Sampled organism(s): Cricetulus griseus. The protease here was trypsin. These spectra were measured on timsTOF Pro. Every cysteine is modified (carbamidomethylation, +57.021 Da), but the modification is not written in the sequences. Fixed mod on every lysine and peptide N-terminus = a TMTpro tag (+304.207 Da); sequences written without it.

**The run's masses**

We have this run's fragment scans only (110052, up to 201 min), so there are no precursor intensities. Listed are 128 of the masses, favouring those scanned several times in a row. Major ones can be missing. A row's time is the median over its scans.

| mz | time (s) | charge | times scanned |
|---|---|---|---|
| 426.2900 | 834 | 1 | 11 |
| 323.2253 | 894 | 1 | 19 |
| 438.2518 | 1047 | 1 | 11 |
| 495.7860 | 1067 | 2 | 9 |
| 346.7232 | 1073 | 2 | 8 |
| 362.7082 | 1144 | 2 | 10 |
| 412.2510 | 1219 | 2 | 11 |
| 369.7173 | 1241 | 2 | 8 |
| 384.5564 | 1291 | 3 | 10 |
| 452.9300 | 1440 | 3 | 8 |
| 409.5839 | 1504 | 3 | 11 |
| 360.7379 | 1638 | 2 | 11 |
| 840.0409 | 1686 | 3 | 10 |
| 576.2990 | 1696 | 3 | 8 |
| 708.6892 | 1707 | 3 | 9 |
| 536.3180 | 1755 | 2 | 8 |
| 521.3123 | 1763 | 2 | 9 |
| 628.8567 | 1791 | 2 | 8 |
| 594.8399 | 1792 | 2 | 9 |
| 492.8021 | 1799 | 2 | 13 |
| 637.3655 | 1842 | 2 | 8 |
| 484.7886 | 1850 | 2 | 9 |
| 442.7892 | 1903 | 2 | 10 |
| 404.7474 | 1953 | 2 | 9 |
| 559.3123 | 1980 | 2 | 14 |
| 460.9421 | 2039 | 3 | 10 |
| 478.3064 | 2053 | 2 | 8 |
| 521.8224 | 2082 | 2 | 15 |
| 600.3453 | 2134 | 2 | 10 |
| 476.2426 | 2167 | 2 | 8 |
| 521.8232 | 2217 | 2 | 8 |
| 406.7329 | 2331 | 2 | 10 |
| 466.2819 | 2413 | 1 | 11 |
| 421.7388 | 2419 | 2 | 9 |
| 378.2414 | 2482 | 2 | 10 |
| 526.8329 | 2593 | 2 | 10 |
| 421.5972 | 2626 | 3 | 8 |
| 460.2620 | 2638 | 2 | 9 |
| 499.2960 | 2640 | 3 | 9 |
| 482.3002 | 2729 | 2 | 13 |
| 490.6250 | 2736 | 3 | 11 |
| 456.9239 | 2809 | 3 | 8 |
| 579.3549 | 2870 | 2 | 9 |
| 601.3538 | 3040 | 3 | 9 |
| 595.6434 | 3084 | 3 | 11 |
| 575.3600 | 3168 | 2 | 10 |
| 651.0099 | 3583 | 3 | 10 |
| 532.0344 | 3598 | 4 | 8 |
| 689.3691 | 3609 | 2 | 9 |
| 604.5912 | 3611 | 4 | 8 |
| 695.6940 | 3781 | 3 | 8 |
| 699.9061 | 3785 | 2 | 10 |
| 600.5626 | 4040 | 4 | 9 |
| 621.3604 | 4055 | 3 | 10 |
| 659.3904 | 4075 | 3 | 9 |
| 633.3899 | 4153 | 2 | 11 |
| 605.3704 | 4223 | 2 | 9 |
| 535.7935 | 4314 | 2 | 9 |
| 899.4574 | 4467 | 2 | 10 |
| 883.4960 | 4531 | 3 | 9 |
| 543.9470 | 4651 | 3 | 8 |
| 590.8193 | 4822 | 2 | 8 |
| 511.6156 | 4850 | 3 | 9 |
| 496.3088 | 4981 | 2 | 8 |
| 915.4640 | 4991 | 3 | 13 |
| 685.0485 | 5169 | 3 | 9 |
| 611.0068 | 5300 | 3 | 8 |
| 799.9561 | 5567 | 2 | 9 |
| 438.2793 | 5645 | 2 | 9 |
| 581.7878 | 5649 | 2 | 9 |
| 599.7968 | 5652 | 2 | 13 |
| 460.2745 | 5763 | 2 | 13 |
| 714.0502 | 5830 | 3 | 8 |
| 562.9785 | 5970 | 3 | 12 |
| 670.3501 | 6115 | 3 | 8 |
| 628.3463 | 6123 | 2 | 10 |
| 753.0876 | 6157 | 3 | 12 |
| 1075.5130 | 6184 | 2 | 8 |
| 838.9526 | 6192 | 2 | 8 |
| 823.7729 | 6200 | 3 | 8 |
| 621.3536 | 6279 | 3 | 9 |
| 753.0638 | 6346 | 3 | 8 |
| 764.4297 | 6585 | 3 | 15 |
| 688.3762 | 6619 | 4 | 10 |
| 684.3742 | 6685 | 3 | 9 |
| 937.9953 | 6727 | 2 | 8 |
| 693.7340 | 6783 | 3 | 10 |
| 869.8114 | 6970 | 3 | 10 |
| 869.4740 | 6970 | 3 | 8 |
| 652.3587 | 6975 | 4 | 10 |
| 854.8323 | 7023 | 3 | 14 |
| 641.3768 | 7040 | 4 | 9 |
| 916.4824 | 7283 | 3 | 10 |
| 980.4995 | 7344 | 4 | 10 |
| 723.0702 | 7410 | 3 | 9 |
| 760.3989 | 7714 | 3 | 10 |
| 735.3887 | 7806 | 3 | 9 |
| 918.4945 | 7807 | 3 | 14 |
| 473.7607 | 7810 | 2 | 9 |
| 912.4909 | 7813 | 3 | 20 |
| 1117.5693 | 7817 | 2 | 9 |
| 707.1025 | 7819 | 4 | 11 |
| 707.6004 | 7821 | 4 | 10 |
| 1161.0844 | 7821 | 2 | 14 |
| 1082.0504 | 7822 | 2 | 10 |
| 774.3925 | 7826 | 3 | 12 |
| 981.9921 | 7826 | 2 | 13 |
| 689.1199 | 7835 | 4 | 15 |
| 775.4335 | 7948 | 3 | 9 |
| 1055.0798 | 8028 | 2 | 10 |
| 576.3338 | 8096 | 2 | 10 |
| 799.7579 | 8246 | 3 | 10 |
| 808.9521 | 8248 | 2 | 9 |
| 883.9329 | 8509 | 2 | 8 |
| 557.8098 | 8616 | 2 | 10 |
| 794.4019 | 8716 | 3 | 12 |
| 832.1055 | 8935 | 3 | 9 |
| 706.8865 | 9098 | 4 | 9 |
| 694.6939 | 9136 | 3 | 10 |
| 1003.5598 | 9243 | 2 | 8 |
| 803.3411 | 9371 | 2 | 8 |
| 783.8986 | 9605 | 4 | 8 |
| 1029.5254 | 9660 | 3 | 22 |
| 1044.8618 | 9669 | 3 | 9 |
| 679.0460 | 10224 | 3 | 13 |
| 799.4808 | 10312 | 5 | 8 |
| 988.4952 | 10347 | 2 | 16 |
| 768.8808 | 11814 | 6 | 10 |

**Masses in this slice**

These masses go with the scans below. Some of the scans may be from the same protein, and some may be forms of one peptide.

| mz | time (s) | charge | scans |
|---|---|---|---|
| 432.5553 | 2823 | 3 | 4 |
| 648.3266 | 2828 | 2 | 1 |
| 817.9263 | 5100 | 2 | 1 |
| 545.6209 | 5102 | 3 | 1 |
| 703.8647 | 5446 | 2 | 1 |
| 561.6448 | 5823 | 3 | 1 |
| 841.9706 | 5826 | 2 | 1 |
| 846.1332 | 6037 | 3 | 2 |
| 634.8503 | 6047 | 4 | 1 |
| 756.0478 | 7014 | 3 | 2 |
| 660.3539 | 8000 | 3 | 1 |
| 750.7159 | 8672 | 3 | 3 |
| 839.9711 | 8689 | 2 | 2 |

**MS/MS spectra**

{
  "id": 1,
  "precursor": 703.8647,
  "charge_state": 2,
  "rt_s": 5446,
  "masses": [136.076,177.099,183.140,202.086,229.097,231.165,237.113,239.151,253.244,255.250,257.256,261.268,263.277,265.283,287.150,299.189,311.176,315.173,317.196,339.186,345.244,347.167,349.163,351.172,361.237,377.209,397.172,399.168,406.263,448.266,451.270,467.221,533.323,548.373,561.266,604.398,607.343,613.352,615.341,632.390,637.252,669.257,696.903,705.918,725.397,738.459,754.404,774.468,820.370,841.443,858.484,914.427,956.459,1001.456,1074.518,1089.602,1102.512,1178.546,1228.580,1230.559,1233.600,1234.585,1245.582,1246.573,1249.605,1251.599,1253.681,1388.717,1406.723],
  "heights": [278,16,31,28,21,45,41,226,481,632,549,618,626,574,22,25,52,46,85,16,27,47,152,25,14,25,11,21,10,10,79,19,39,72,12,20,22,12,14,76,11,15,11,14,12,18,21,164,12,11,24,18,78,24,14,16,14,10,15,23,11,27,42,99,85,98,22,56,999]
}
ID: TSNFSDYIR
How sure: possible, 60%
Close rivals: something else, possible, 40%
From: Ubiquitin-like modifier-activating enzyme 1 (Uba1, G3IBG3), if the peptide is right
Assignments: {"immonium Y": 136.076, "b1": 406.263, "y3": 451.270, "b3": 607.343, "b4": 754.404, "b5": 841.443, "y7": 914.427, "b6": 956.459, "y8": 1001.456, "b7-17": 1102.512, "precursor": 1406.723}

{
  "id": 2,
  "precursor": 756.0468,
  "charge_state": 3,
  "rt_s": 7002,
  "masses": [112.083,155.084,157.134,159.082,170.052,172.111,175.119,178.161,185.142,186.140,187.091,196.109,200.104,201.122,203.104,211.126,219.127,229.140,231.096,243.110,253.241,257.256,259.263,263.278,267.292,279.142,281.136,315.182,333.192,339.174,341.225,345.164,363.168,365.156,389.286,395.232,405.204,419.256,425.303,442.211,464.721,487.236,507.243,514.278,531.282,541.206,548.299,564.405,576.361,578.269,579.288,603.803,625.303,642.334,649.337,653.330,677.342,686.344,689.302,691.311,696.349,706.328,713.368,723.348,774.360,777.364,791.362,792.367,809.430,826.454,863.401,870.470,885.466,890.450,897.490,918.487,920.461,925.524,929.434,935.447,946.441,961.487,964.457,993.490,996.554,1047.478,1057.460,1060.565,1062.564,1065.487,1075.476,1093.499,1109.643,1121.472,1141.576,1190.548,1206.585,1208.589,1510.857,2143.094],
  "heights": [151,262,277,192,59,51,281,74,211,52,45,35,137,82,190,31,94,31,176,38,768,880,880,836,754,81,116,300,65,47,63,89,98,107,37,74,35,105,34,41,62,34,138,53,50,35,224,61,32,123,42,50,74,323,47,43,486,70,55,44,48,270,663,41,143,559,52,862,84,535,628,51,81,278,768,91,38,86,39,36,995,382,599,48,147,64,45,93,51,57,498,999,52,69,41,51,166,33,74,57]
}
ID: NEEDATELVALAQAM[+15.9949]NAR
How sure: confident, 99%
From: Ubiquitin-like modifier-activating enzyme 1 (Uba1, G3IBG3)
Assignments: {"y1": 175.119, "internal AQ": 200.104, "internal TE-28": 203.104, "internal TE": 231.096, "b1": 419.256, "b2": 548.299, "y5": 578.269, "y6-64": 642.334, "a3": 649.337, "b3": 677.342, "y6-17": 689.302, "y6": 706.328, "y7-64": 713.368, "b4-18": 774.360, "y7": 777.364, "b4": 792.367, "y8-64": 826.454, "b5": 863.401, "y8": 890.450, "y9-64": 897.490, "b6-18": 946.441, "y9": 961.487, "b6": 964.457, "y10-64": 996.554, "y10": 1060.565, "b7-18": 1075.476, "b7": 1093.499, "y11-64": 1109.643, "b8": 1206.585}

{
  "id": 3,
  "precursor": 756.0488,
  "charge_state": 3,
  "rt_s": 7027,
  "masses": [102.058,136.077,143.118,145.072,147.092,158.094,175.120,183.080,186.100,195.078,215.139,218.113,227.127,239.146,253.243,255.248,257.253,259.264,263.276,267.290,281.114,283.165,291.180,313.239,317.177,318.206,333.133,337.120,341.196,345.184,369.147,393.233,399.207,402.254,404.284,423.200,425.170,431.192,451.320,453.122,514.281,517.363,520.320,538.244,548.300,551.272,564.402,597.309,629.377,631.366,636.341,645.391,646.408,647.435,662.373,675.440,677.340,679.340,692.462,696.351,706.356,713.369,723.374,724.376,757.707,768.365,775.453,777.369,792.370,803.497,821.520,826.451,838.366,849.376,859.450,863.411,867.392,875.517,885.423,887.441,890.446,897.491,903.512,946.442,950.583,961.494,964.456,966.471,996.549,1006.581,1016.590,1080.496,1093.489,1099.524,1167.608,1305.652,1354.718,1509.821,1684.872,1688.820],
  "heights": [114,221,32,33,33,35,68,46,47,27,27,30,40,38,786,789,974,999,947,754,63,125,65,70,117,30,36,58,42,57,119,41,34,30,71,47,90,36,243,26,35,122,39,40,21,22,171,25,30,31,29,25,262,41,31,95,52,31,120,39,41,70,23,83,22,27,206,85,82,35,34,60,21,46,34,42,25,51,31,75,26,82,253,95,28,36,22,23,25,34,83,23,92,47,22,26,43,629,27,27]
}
The same precursor as scan 2 and at about the same time. Shared peaks include that scan's b4, b5, b6, b7, y1, y7, y8 and y9.
ID: NEEDATELVALAQAM[+15.9949]NAR
How sure: probable, 90%
From: Ubiquitin-like modifier-activating enzyme 1 (Uba1, G3IBG3)
Assignments: {"y1-17": 158.094, "y1": 175.120, "b2": 548.300, "b3": 677.340, "y7-64": 713.369, "y7": 777.369, "b4": 792.370, "y8-64": 826.451, "b5": 863.411, "y8": 890.446, "y9-64": 897.491, "b6-18": 946.442, "y9": 961.494, "b6": 964.456, "b7": 1093.489, "b9": 1305.652}

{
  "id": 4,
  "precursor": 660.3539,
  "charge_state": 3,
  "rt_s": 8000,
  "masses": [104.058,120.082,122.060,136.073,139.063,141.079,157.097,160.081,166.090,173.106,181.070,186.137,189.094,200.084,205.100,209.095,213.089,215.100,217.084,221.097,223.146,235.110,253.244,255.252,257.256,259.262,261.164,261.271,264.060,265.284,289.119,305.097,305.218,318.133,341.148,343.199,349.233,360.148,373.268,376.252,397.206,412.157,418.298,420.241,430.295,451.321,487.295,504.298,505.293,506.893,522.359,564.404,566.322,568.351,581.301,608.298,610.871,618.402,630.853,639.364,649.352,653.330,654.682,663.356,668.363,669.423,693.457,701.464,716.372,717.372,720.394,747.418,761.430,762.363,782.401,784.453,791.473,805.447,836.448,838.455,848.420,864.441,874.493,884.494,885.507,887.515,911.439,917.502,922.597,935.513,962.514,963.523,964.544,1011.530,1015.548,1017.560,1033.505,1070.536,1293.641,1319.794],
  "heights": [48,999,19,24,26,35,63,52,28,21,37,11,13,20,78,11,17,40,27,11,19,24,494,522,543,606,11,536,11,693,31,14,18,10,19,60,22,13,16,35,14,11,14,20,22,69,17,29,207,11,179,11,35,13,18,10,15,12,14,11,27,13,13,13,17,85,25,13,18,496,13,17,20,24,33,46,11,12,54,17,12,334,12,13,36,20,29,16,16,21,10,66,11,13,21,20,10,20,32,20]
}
ID: AEPDFVMTDFAK
How sure: confident, 99%
From: Ubiquitin-like modifier-activating enzyme 1 (Uba1, G3IBG3)
Assignments: {"immonium F": 120.082, "b1": 376.252, "y1": 451.321, "b2": 505.293, "y2": 522.359, "precursor-17^3+": 654.682, "y3": 669.423, "b4": 717.372, "y4": 784.453, "a5": 836.448, "b5": 864.441, "y5": 885.507, "a6": 935.513, "b6": 963.523}

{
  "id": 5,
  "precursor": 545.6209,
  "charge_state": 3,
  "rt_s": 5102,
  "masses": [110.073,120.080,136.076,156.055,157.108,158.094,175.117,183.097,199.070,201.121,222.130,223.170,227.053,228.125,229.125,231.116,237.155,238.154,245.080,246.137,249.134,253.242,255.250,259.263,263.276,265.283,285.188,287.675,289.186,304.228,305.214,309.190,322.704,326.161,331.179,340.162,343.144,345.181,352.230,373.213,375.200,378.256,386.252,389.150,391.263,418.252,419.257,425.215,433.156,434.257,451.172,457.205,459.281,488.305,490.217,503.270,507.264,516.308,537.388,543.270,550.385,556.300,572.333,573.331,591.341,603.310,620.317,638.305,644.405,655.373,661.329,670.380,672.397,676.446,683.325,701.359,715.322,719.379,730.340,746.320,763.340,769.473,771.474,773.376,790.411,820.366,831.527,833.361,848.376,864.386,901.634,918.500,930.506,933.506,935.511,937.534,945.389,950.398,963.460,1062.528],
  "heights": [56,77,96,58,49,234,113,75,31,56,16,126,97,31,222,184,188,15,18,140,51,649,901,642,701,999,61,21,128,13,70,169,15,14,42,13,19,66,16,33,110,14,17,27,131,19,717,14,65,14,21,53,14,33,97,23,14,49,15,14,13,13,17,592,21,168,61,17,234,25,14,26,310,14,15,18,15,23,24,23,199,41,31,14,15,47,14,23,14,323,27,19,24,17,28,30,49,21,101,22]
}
ID: NPGVVTCLDEAR
How sure: confident, 99%
From: Ubiquitin-like modifier-activating enzyme 1 (Uba1, G3IBG3)
Assignments: {"y1-18": 157.108, "y1-17": 158.094, "y1": 175.117, "y2-17": 229.125, "whole tag": 305.214, "y3": 375.200, "internal CLD": 389.150, "a1": 391.263, "b1": 419.257, "y4": 490.217, "b2": 516.308, "b3-17": 556.300, "b3": 573.331, "y5": 603.310, "a4": 644.405, "b4-17": 655.373, "b4": 672.397, "y6-17": 746.320, "y6": 763.340, "b5": 771.474, "y7": 864.386, "y8": 963.460, "y9": 1062.528}

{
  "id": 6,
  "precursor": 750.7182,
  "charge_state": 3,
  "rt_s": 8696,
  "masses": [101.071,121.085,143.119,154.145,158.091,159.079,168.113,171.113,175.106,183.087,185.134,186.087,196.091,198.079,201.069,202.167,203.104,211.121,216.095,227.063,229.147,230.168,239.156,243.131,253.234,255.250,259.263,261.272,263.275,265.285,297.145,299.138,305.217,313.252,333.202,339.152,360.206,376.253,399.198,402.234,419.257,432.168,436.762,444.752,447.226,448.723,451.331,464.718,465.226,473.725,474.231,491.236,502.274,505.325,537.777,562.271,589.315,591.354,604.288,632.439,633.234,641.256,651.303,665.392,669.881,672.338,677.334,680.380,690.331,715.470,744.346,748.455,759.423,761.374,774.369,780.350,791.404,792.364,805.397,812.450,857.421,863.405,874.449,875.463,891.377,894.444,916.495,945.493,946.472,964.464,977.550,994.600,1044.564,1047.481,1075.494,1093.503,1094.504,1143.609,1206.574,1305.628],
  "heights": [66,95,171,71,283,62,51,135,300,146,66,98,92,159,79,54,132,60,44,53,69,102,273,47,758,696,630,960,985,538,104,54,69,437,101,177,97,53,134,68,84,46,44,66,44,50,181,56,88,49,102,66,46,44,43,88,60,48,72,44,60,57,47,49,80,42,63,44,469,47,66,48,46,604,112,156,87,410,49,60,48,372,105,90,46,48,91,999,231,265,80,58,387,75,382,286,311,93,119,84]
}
Compared with scan 2, this peptide measures about 15.99 Da lighter. Shared peaks include scan 2's b1, b3, b4, b5, b6, b7 and b8. Moved by the same mass: scan 2's y5 to 562.271, y6 to 690.331, y7 to 761.374, y8 to 874.449, y9 to 945.493.
ID: NEEDATELVALAQAMNAR
How sure: confident, 99%
From: Ubiquitin-like modifier-activating enzyme 1 (Uba1, G3IBG3)
Assignments: {"immonium Q": 101.071, "y1-17": 158.091, "y3": 360.206, "b1": 419.257, "y4": 491.236, "y5": 562.271, "b3": 677.334, "y6": 690.331, "y7-17": 744.346, "y7": 761.374, "b4-18": 774.369, "b4": 792.364, "y8-17": 857.421, "b5": 863.405, "y8": 874.449, "y9": 945.493, "b6": 964.464, "y10": 1044.564, "b7-18": 1075.494, "b7": 1093.503, "b7 13C": 1094.504, "b8": 1206.574, "b9": 1305.628}

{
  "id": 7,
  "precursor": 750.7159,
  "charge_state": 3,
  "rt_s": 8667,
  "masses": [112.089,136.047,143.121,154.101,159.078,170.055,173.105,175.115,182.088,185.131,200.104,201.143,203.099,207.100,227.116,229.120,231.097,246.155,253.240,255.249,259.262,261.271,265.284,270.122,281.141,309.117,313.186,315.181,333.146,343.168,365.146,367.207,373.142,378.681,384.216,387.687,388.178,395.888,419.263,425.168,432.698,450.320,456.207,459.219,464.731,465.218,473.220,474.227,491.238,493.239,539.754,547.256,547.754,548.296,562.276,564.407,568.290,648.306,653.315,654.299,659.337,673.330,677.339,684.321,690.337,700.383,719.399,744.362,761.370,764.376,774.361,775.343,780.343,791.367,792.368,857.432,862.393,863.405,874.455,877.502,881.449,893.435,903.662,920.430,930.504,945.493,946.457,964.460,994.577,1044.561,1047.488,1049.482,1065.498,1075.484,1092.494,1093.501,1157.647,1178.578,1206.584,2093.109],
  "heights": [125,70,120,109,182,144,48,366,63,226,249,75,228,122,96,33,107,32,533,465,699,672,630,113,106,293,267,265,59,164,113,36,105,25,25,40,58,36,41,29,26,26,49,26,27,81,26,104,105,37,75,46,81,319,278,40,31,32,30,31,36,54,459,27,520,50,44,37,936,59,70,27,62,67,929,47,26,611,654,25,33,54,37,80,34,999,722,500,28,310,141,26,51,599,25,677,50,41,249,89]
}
The same precursor as scan 6 and at about the same time. Shared peaks include that scan's b8, y4, y5, y6, y7, y8, y9 and y10.
ID: NEEDATELVALAQAMNAR
How sure: confident, 99%
From: Ubiquitin-like modifier-activating enzyme 1 (Uba1, G3IBG3)
Assignments: {"internal AQ": 200.104, "internal TE": 231.097, "y2": 246.155, "internal LAQ": 313.186, "y3-17": 343.168, "b1": 419.263, "y9-17^2+": 464.731, "y4": 491.238, "b2": 548.296, "y5": 562.276, "b3-18": 659.337, "b3": 677.339, "y6": 690.337, "y7": 761.370, "a4": 764.376, "b4-18": 774.361, "b4-17": 775.343, "b4": 792.368, "y8-17": 857.432, "b5": 863.405, "y8": 874.455, "y9": 945.493, "b6": 964.460, "y10": 1044.561, "a7": 1065.498, "b7-18": 1075.484, "b7": 1093.501, "y11": 1157.647, "a8": 1178.578, "b8": 1206.584}

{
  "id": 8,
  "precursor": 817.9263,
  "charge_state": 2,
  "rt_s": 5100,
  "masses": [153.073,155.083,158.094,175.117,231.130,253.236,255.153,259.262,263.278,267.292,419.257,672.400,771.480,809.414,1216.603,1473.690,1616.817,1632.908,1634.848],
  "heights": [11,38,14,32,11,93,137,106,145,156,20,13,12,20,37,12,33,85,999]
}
The same neutral mass as scan 5, in a different charge state and at about the same time. The peaks in common include that scan's b1, b4, b5 and y1.
ID: NPGVVTCLDEAR
How sure: probable, 90%
From: Ubiquitin-like modifier-activating enzyme 1 (Uba1, G3IBG3)
Assignments: {"y1-17": 158.094, "y1": 175.117, "b1": 419.257, "b4": 672.400, "b5": 771.480, "precursor-17^2+": 809.414, "y11": 1216.603, "precursor": 1634.848}

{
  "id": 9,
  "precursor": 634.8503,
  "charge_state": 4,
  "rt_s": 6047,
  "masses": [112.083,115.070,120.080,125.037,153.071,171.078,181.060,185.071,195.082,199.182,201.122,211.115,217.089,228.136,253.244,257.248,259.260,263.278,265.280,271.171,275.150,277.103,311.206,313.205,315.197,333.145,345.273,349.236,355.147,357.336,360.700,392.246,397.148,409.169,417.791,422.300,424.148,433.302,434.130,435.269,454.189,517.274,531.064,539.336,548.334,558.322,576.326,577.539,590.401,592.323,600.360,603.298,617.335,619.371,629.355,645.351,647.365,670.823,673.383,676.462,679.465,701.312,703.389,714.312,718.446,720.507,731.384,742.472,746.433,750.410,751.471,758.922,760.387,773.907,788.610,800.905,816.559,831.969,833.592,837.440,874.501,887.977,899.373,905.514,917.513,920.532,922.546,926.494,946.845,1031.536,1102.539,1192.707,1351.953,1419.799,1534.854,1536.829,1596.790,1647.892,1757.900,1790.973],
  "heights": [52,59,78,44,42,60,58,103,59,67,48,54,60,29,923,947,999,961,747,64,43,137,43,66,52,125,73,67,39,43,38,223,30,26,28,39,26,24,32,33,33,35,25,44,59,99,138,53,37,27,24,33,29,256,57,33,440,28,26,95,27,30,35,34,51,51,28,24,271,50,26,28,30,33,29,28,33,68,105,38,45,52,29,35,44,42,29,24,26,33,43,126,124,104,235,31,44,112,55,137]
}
ID: SPSAVQQDNLDEDLIRK
How sure: confident, 99%
From: Ubiquitin-like modifier-activating enzyme 1 (Uba1, G3IBG3)
Assignments: {"b1": 392.246, "y6^2+": 539.336, "a3": 548.334, "b3-18": 558.322, "b3": 576.326, "y2-17": 590.401, "a4": 619.371, "b4-18": 629.355, "b4": 647.365, "a5": 718.446, "y3": 720.507, "b5": 746.433, "y10-18^2+": 758.922, "y4-17": 816.559, "y11^2+": 831.969, "y4": 833.592, "b6": 874.501, "y7": 1192.707, "y9": 1419.799, "y10": 1534.854, "y12": 1790.973}

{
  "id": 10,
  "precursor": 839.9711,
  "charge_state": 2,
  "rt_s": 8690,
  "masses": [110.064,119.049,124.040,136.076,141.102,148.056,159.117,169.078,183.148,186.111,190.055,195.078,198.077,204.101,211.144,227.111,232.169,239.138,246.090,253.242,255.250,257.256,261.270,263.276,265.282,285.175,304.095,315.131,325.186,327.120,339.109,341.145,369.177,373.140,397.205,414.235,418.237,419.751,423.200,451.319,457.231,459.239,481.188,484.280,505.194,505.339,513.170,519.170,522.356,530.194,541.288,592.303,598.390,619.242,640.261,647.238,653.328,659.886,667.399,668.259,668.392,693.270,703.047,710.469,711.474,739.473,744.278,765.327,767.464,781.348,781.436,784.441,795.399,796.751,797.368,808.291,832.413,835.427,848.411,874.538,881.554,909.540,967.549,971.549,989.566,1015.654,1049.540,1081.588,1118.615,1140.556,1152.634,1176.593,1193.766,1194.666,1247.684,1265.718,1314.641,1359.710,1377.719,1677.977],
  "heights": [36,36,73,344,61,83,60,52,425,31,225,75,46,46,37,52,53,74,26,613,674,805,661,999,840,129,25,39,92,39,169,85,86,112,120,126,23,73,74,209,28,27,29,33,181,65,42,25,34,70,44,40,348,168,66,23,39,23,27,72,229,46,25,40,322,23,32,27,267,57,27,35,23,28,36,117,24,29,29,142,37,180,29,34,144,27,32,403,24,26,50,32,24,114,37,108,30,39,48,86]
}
ID: LSYVAAGDLAPINA
How sure: confident, 99%
From: Ubiquitin-like modifier-activating enzyme 1 (Uba1, G3IBG3)
Assignments: {"immonium Y": 136.076, "y2": 204.101, "y4-17": 397.205, "y4": 414.235, "b2": 505.339, "b3": 668.392, "a4": 739.473, "b4": 767.464, "b6": 909.540, "b8": 1081.588, "b9": 1194.666, "b10-18": 1247.684, "b10": 1265.718}

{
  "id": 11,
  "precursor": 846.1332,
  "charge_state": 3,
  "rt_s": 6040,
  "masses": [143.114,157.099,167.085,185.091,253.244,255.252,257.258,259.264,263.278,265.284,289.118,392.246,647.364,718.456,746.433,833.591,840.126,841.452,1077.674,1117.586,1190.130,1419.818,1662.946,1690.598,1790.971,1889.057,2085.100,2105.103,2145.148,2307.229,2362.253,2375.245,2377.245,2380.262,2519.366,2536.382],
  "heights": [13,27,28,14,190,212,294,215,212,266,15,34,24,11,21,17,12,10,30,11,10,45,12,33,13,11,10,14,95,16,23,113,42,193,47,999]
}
The same neutral mass as scan 9, in a different charge state and at about the same time. The peaks in common include that scan's b1, b4, b5, y4, y9 and y12.
ID: SPSAVQQDNLDEDLIRK
How sure: probable, 90%
From: Ubiquitin-like modifier-activating enzyme 1 (Uba1, G3IBG3)
Assignments: {"b1": 392.246, "b4": 647.364, "b5": 746.433, "y4": 833.591, "precursor-18^3+": 840.126, "y6": 1077.674, "b8": 1117.586, "y9": 1419.818, "y12": 1790.971, "y16": 2145.148, "precursor": 2536.382}

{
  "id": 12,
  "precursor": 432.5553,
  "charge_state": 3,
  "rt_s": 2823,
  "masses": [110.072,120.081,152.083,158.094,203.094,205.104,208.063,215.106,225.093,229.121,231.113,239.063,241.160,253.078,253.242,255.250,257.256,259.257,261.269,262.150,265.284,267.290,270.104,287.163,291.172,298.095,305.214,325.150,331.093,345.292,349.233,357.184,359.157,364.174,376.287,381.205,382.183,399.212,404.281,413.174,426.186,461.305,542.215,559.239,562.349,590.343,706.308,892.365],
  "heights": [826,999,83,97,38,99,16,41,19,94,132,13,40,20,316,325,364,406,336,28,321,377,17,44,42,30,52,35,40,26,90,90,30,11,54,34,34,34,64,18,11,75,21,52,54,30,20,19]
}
ID: VGEFCHSR
How sure: confident, 99%
From: Ubiquitin-like modifier-activating enzyme 1 (Uba1, G3IBG3)
Assignments: {"immonium H": 110.072, "immonium F": 120.081, "y1-17": 158.094, "y2": 262.150, "internal CH": 298.095, "whole tag": 305.214, "a1": 376.287, "y3-18": 381.205, "y3-17": 382.183, "y3": 399.212, "b1": 404.281, "b2": 461.305, "y4-17": 542.215, "y4": 559.239, "a3": 562.349, "b3": 590.343, "y5": 706.308, "y7": 892.365}

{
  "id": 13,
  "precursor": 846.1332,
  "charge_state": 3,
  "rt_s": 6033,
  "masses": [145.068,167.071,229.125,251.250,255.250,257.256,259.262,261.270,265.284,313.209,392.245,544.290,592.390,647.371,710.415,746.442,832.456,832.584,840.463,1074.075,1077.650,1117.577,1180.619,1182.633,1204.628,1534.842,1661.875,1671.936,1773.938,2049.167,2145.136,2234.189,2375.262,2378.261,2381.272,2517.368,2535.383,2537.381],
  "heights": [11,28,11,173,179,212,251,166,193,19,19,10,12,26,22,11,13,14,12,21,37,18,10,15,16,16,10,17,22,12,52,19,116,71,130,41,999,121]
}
Same precursor as scan 11 and at about the same time. Recurring here: that scan's b1, b4, b5, b8, y6 and y16.
ID: SPSAVQQDNLDEDLIRK
How sure: probable, 90%
From: Ubiquitin-like modifier-activating enzyme 1 (Uba1, G3IBG3)
Assignments: {"b1": 392.245, "b4": 647.371, "y9^2+": 710.415, "b5": 746.442, "precursor-17^3+": 840.463, "y6": 1077.650, "b8": 1117.577, "y10": 1534.842, "y12-17": 1773.938, "y16": 2145.136}

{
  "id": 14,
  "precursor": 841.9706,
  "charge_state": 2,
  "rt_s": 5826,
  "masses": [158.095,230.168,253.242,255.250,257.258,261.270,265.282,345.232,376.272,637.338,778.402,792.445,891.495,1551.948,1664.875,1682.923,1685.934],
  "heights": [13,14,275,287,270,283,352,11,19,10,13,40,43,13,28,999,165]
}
ID: ALECLPEDK
How sure: possible, 55%
Close rivals: something else, possible, 45%
From: Ubiquitin-like modifier-activating enzyme 1 (Uba1, G3IBG3), if the peptide is right
Assignments: {"b4": 778.402, "y4": 792.445, "b5": 891.495, "precursor": 1682.923}

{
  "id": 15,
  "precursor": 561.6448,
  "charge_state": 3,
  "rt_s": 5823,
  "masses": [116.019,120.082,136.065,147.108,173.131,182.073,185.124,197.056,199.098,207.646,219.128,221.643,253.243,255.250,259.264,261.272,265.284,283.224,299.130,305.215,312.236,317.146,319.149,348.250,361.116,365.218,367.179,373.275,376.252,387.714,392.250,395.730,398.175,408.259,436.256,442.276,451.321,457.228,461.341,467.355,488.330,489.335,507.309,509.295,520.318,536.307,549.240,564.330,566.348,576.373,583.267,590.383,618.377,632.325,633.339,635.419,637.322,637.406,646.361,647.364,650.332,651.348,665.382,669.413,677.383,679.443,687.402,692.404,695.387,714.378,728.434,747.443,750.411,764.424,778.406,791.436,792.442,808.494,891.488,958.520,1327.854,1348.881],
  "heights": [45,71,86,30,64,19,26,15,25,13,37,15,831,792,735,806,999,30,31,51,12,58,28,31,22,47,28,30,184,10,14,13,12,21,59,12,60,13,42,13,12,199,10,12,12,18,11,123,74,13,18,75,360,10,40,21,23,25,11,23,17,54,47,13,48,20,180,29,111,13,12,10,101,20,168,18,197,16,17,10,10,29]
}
ID: ALECLPEDK
How sure: confident, 99%
From: Ubiquitin-like modifier-activating enzyme 1 (Uba1, G3IBG3)
Assignments: {"whole tag": 305.215, "a1": 348.250, "b1": 376.252, "y4-18^2+": 387.714, "y1": 451.321, "a2": 461.341, "b2": 489.335, "y2": 566.348, "a3": 590.383, "b3": 618.377, "y3-18": 677.383, "y3": 695.387, "a4": 750.411, "b4": 778.406, "y4": 792.442, "b5": 891.488}

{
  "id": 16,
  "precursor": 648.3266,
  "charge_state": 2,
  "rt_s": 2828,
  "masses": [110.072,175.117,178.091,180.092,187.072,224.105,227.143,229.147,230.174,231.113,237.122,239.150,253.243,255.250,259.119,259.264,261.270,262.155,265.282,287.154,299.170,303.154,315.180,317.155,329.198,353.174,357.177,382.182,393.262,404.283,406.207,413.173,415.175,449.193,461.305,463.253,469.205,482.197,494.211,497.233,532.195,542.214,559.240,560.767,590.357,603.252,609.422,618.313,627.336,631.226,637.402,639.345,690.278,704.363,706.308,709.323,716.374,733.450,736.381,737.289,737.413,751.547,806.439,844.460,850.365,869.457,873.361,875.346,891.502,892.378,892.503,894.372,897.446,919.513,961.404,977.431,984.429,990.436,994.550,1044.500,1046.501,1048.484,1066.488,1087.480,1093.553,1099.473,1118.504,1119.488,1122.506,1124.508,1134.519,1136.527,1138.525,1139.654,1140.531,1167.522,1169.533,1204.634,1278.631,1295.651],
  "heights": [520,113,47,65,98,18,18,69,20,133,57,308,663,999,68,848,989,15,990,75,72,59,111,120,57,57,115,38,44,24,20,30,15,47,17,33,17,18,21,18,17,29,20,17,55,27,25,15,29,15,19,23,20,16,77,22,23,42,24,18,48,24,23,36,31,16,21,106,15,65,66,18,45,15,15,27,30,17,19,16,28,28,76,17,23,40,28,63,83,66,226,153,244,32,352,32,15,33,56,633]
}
Same neutral mass as scan 12, in a different charge state and at about the same time. Shared peaks include that scan's b1, b2, b3, y2, y4, y5 and y7.
ID: VGEFCHSR
How sure: probable, 90%
From: Ubiquitin-like modifier-activating enzyme 1 (Uba1, G3IBG3)
Assignments: {"immonium H": 110.072, "y1": 175.117, "y2": 262.155, "y3-17": 382.182, "b1": 404.283, "b2": 461.305, "y4-17": 542.214, "y4": 559.240, "b3": 590.357, "y5": 706.308, "b4": 737.413, "a5": 869.457, "y7-17": 875.346, "y7": 892.378, "b5": 897.446, "precursor": 1295.651}

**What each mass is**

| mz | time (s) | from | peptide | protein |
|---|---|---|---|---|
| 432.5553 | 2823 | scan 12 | VGEFCHSR | Uba1 |
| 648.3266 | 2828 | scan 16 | VGEFCHSR | Uba1 |
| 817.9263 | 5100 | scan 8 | NPGVVTCLDEAR | Uba1 |
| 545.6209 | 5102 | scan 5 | NPGVVTCLDEAR | Uba1 |
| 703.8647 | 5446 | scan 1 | TSNFSDYIR (uncertain) | Uba1, if the peptide is right |
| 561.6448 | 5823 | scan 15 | ALECLPEDK | Uba1 |
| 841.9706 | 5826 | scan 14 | ALECLPEDK (uncertain) | Uba1, if the peptide is right |
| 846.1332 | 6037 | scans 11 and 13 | SPSAVQQDNLDEDLIRK | Uba1 |
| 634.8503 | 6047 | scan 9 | SPSAVQQDNLDEDLIRK | Uba1 |
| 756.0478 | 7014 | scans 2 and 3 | NEEDATELVALAQAM[+15.9949]NAR | Uba1 |
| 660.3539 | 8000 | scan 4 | AEPDFVMTDFAK | Uba1 |
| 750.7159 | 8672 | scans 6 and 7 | NEEDATELVALAQAMNAR | Uba1 |
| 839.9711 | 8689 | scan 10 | LSYVAAGDLAPINA | Uba1 |

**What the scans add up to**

- Scans 2, 3, 4, 5, 6, 7, 8, 9, 10, 11, 12, 13, 15 and 16: 7 peptides of Ubiquitin-like modifier-activating enzyme 1 (Uba1, G3IBG3). These scans cover residues 175-182, 228-239, 311-322, 351-399 and 428-436 of its 1058 residues. Scans 1 and 14 may belong here too.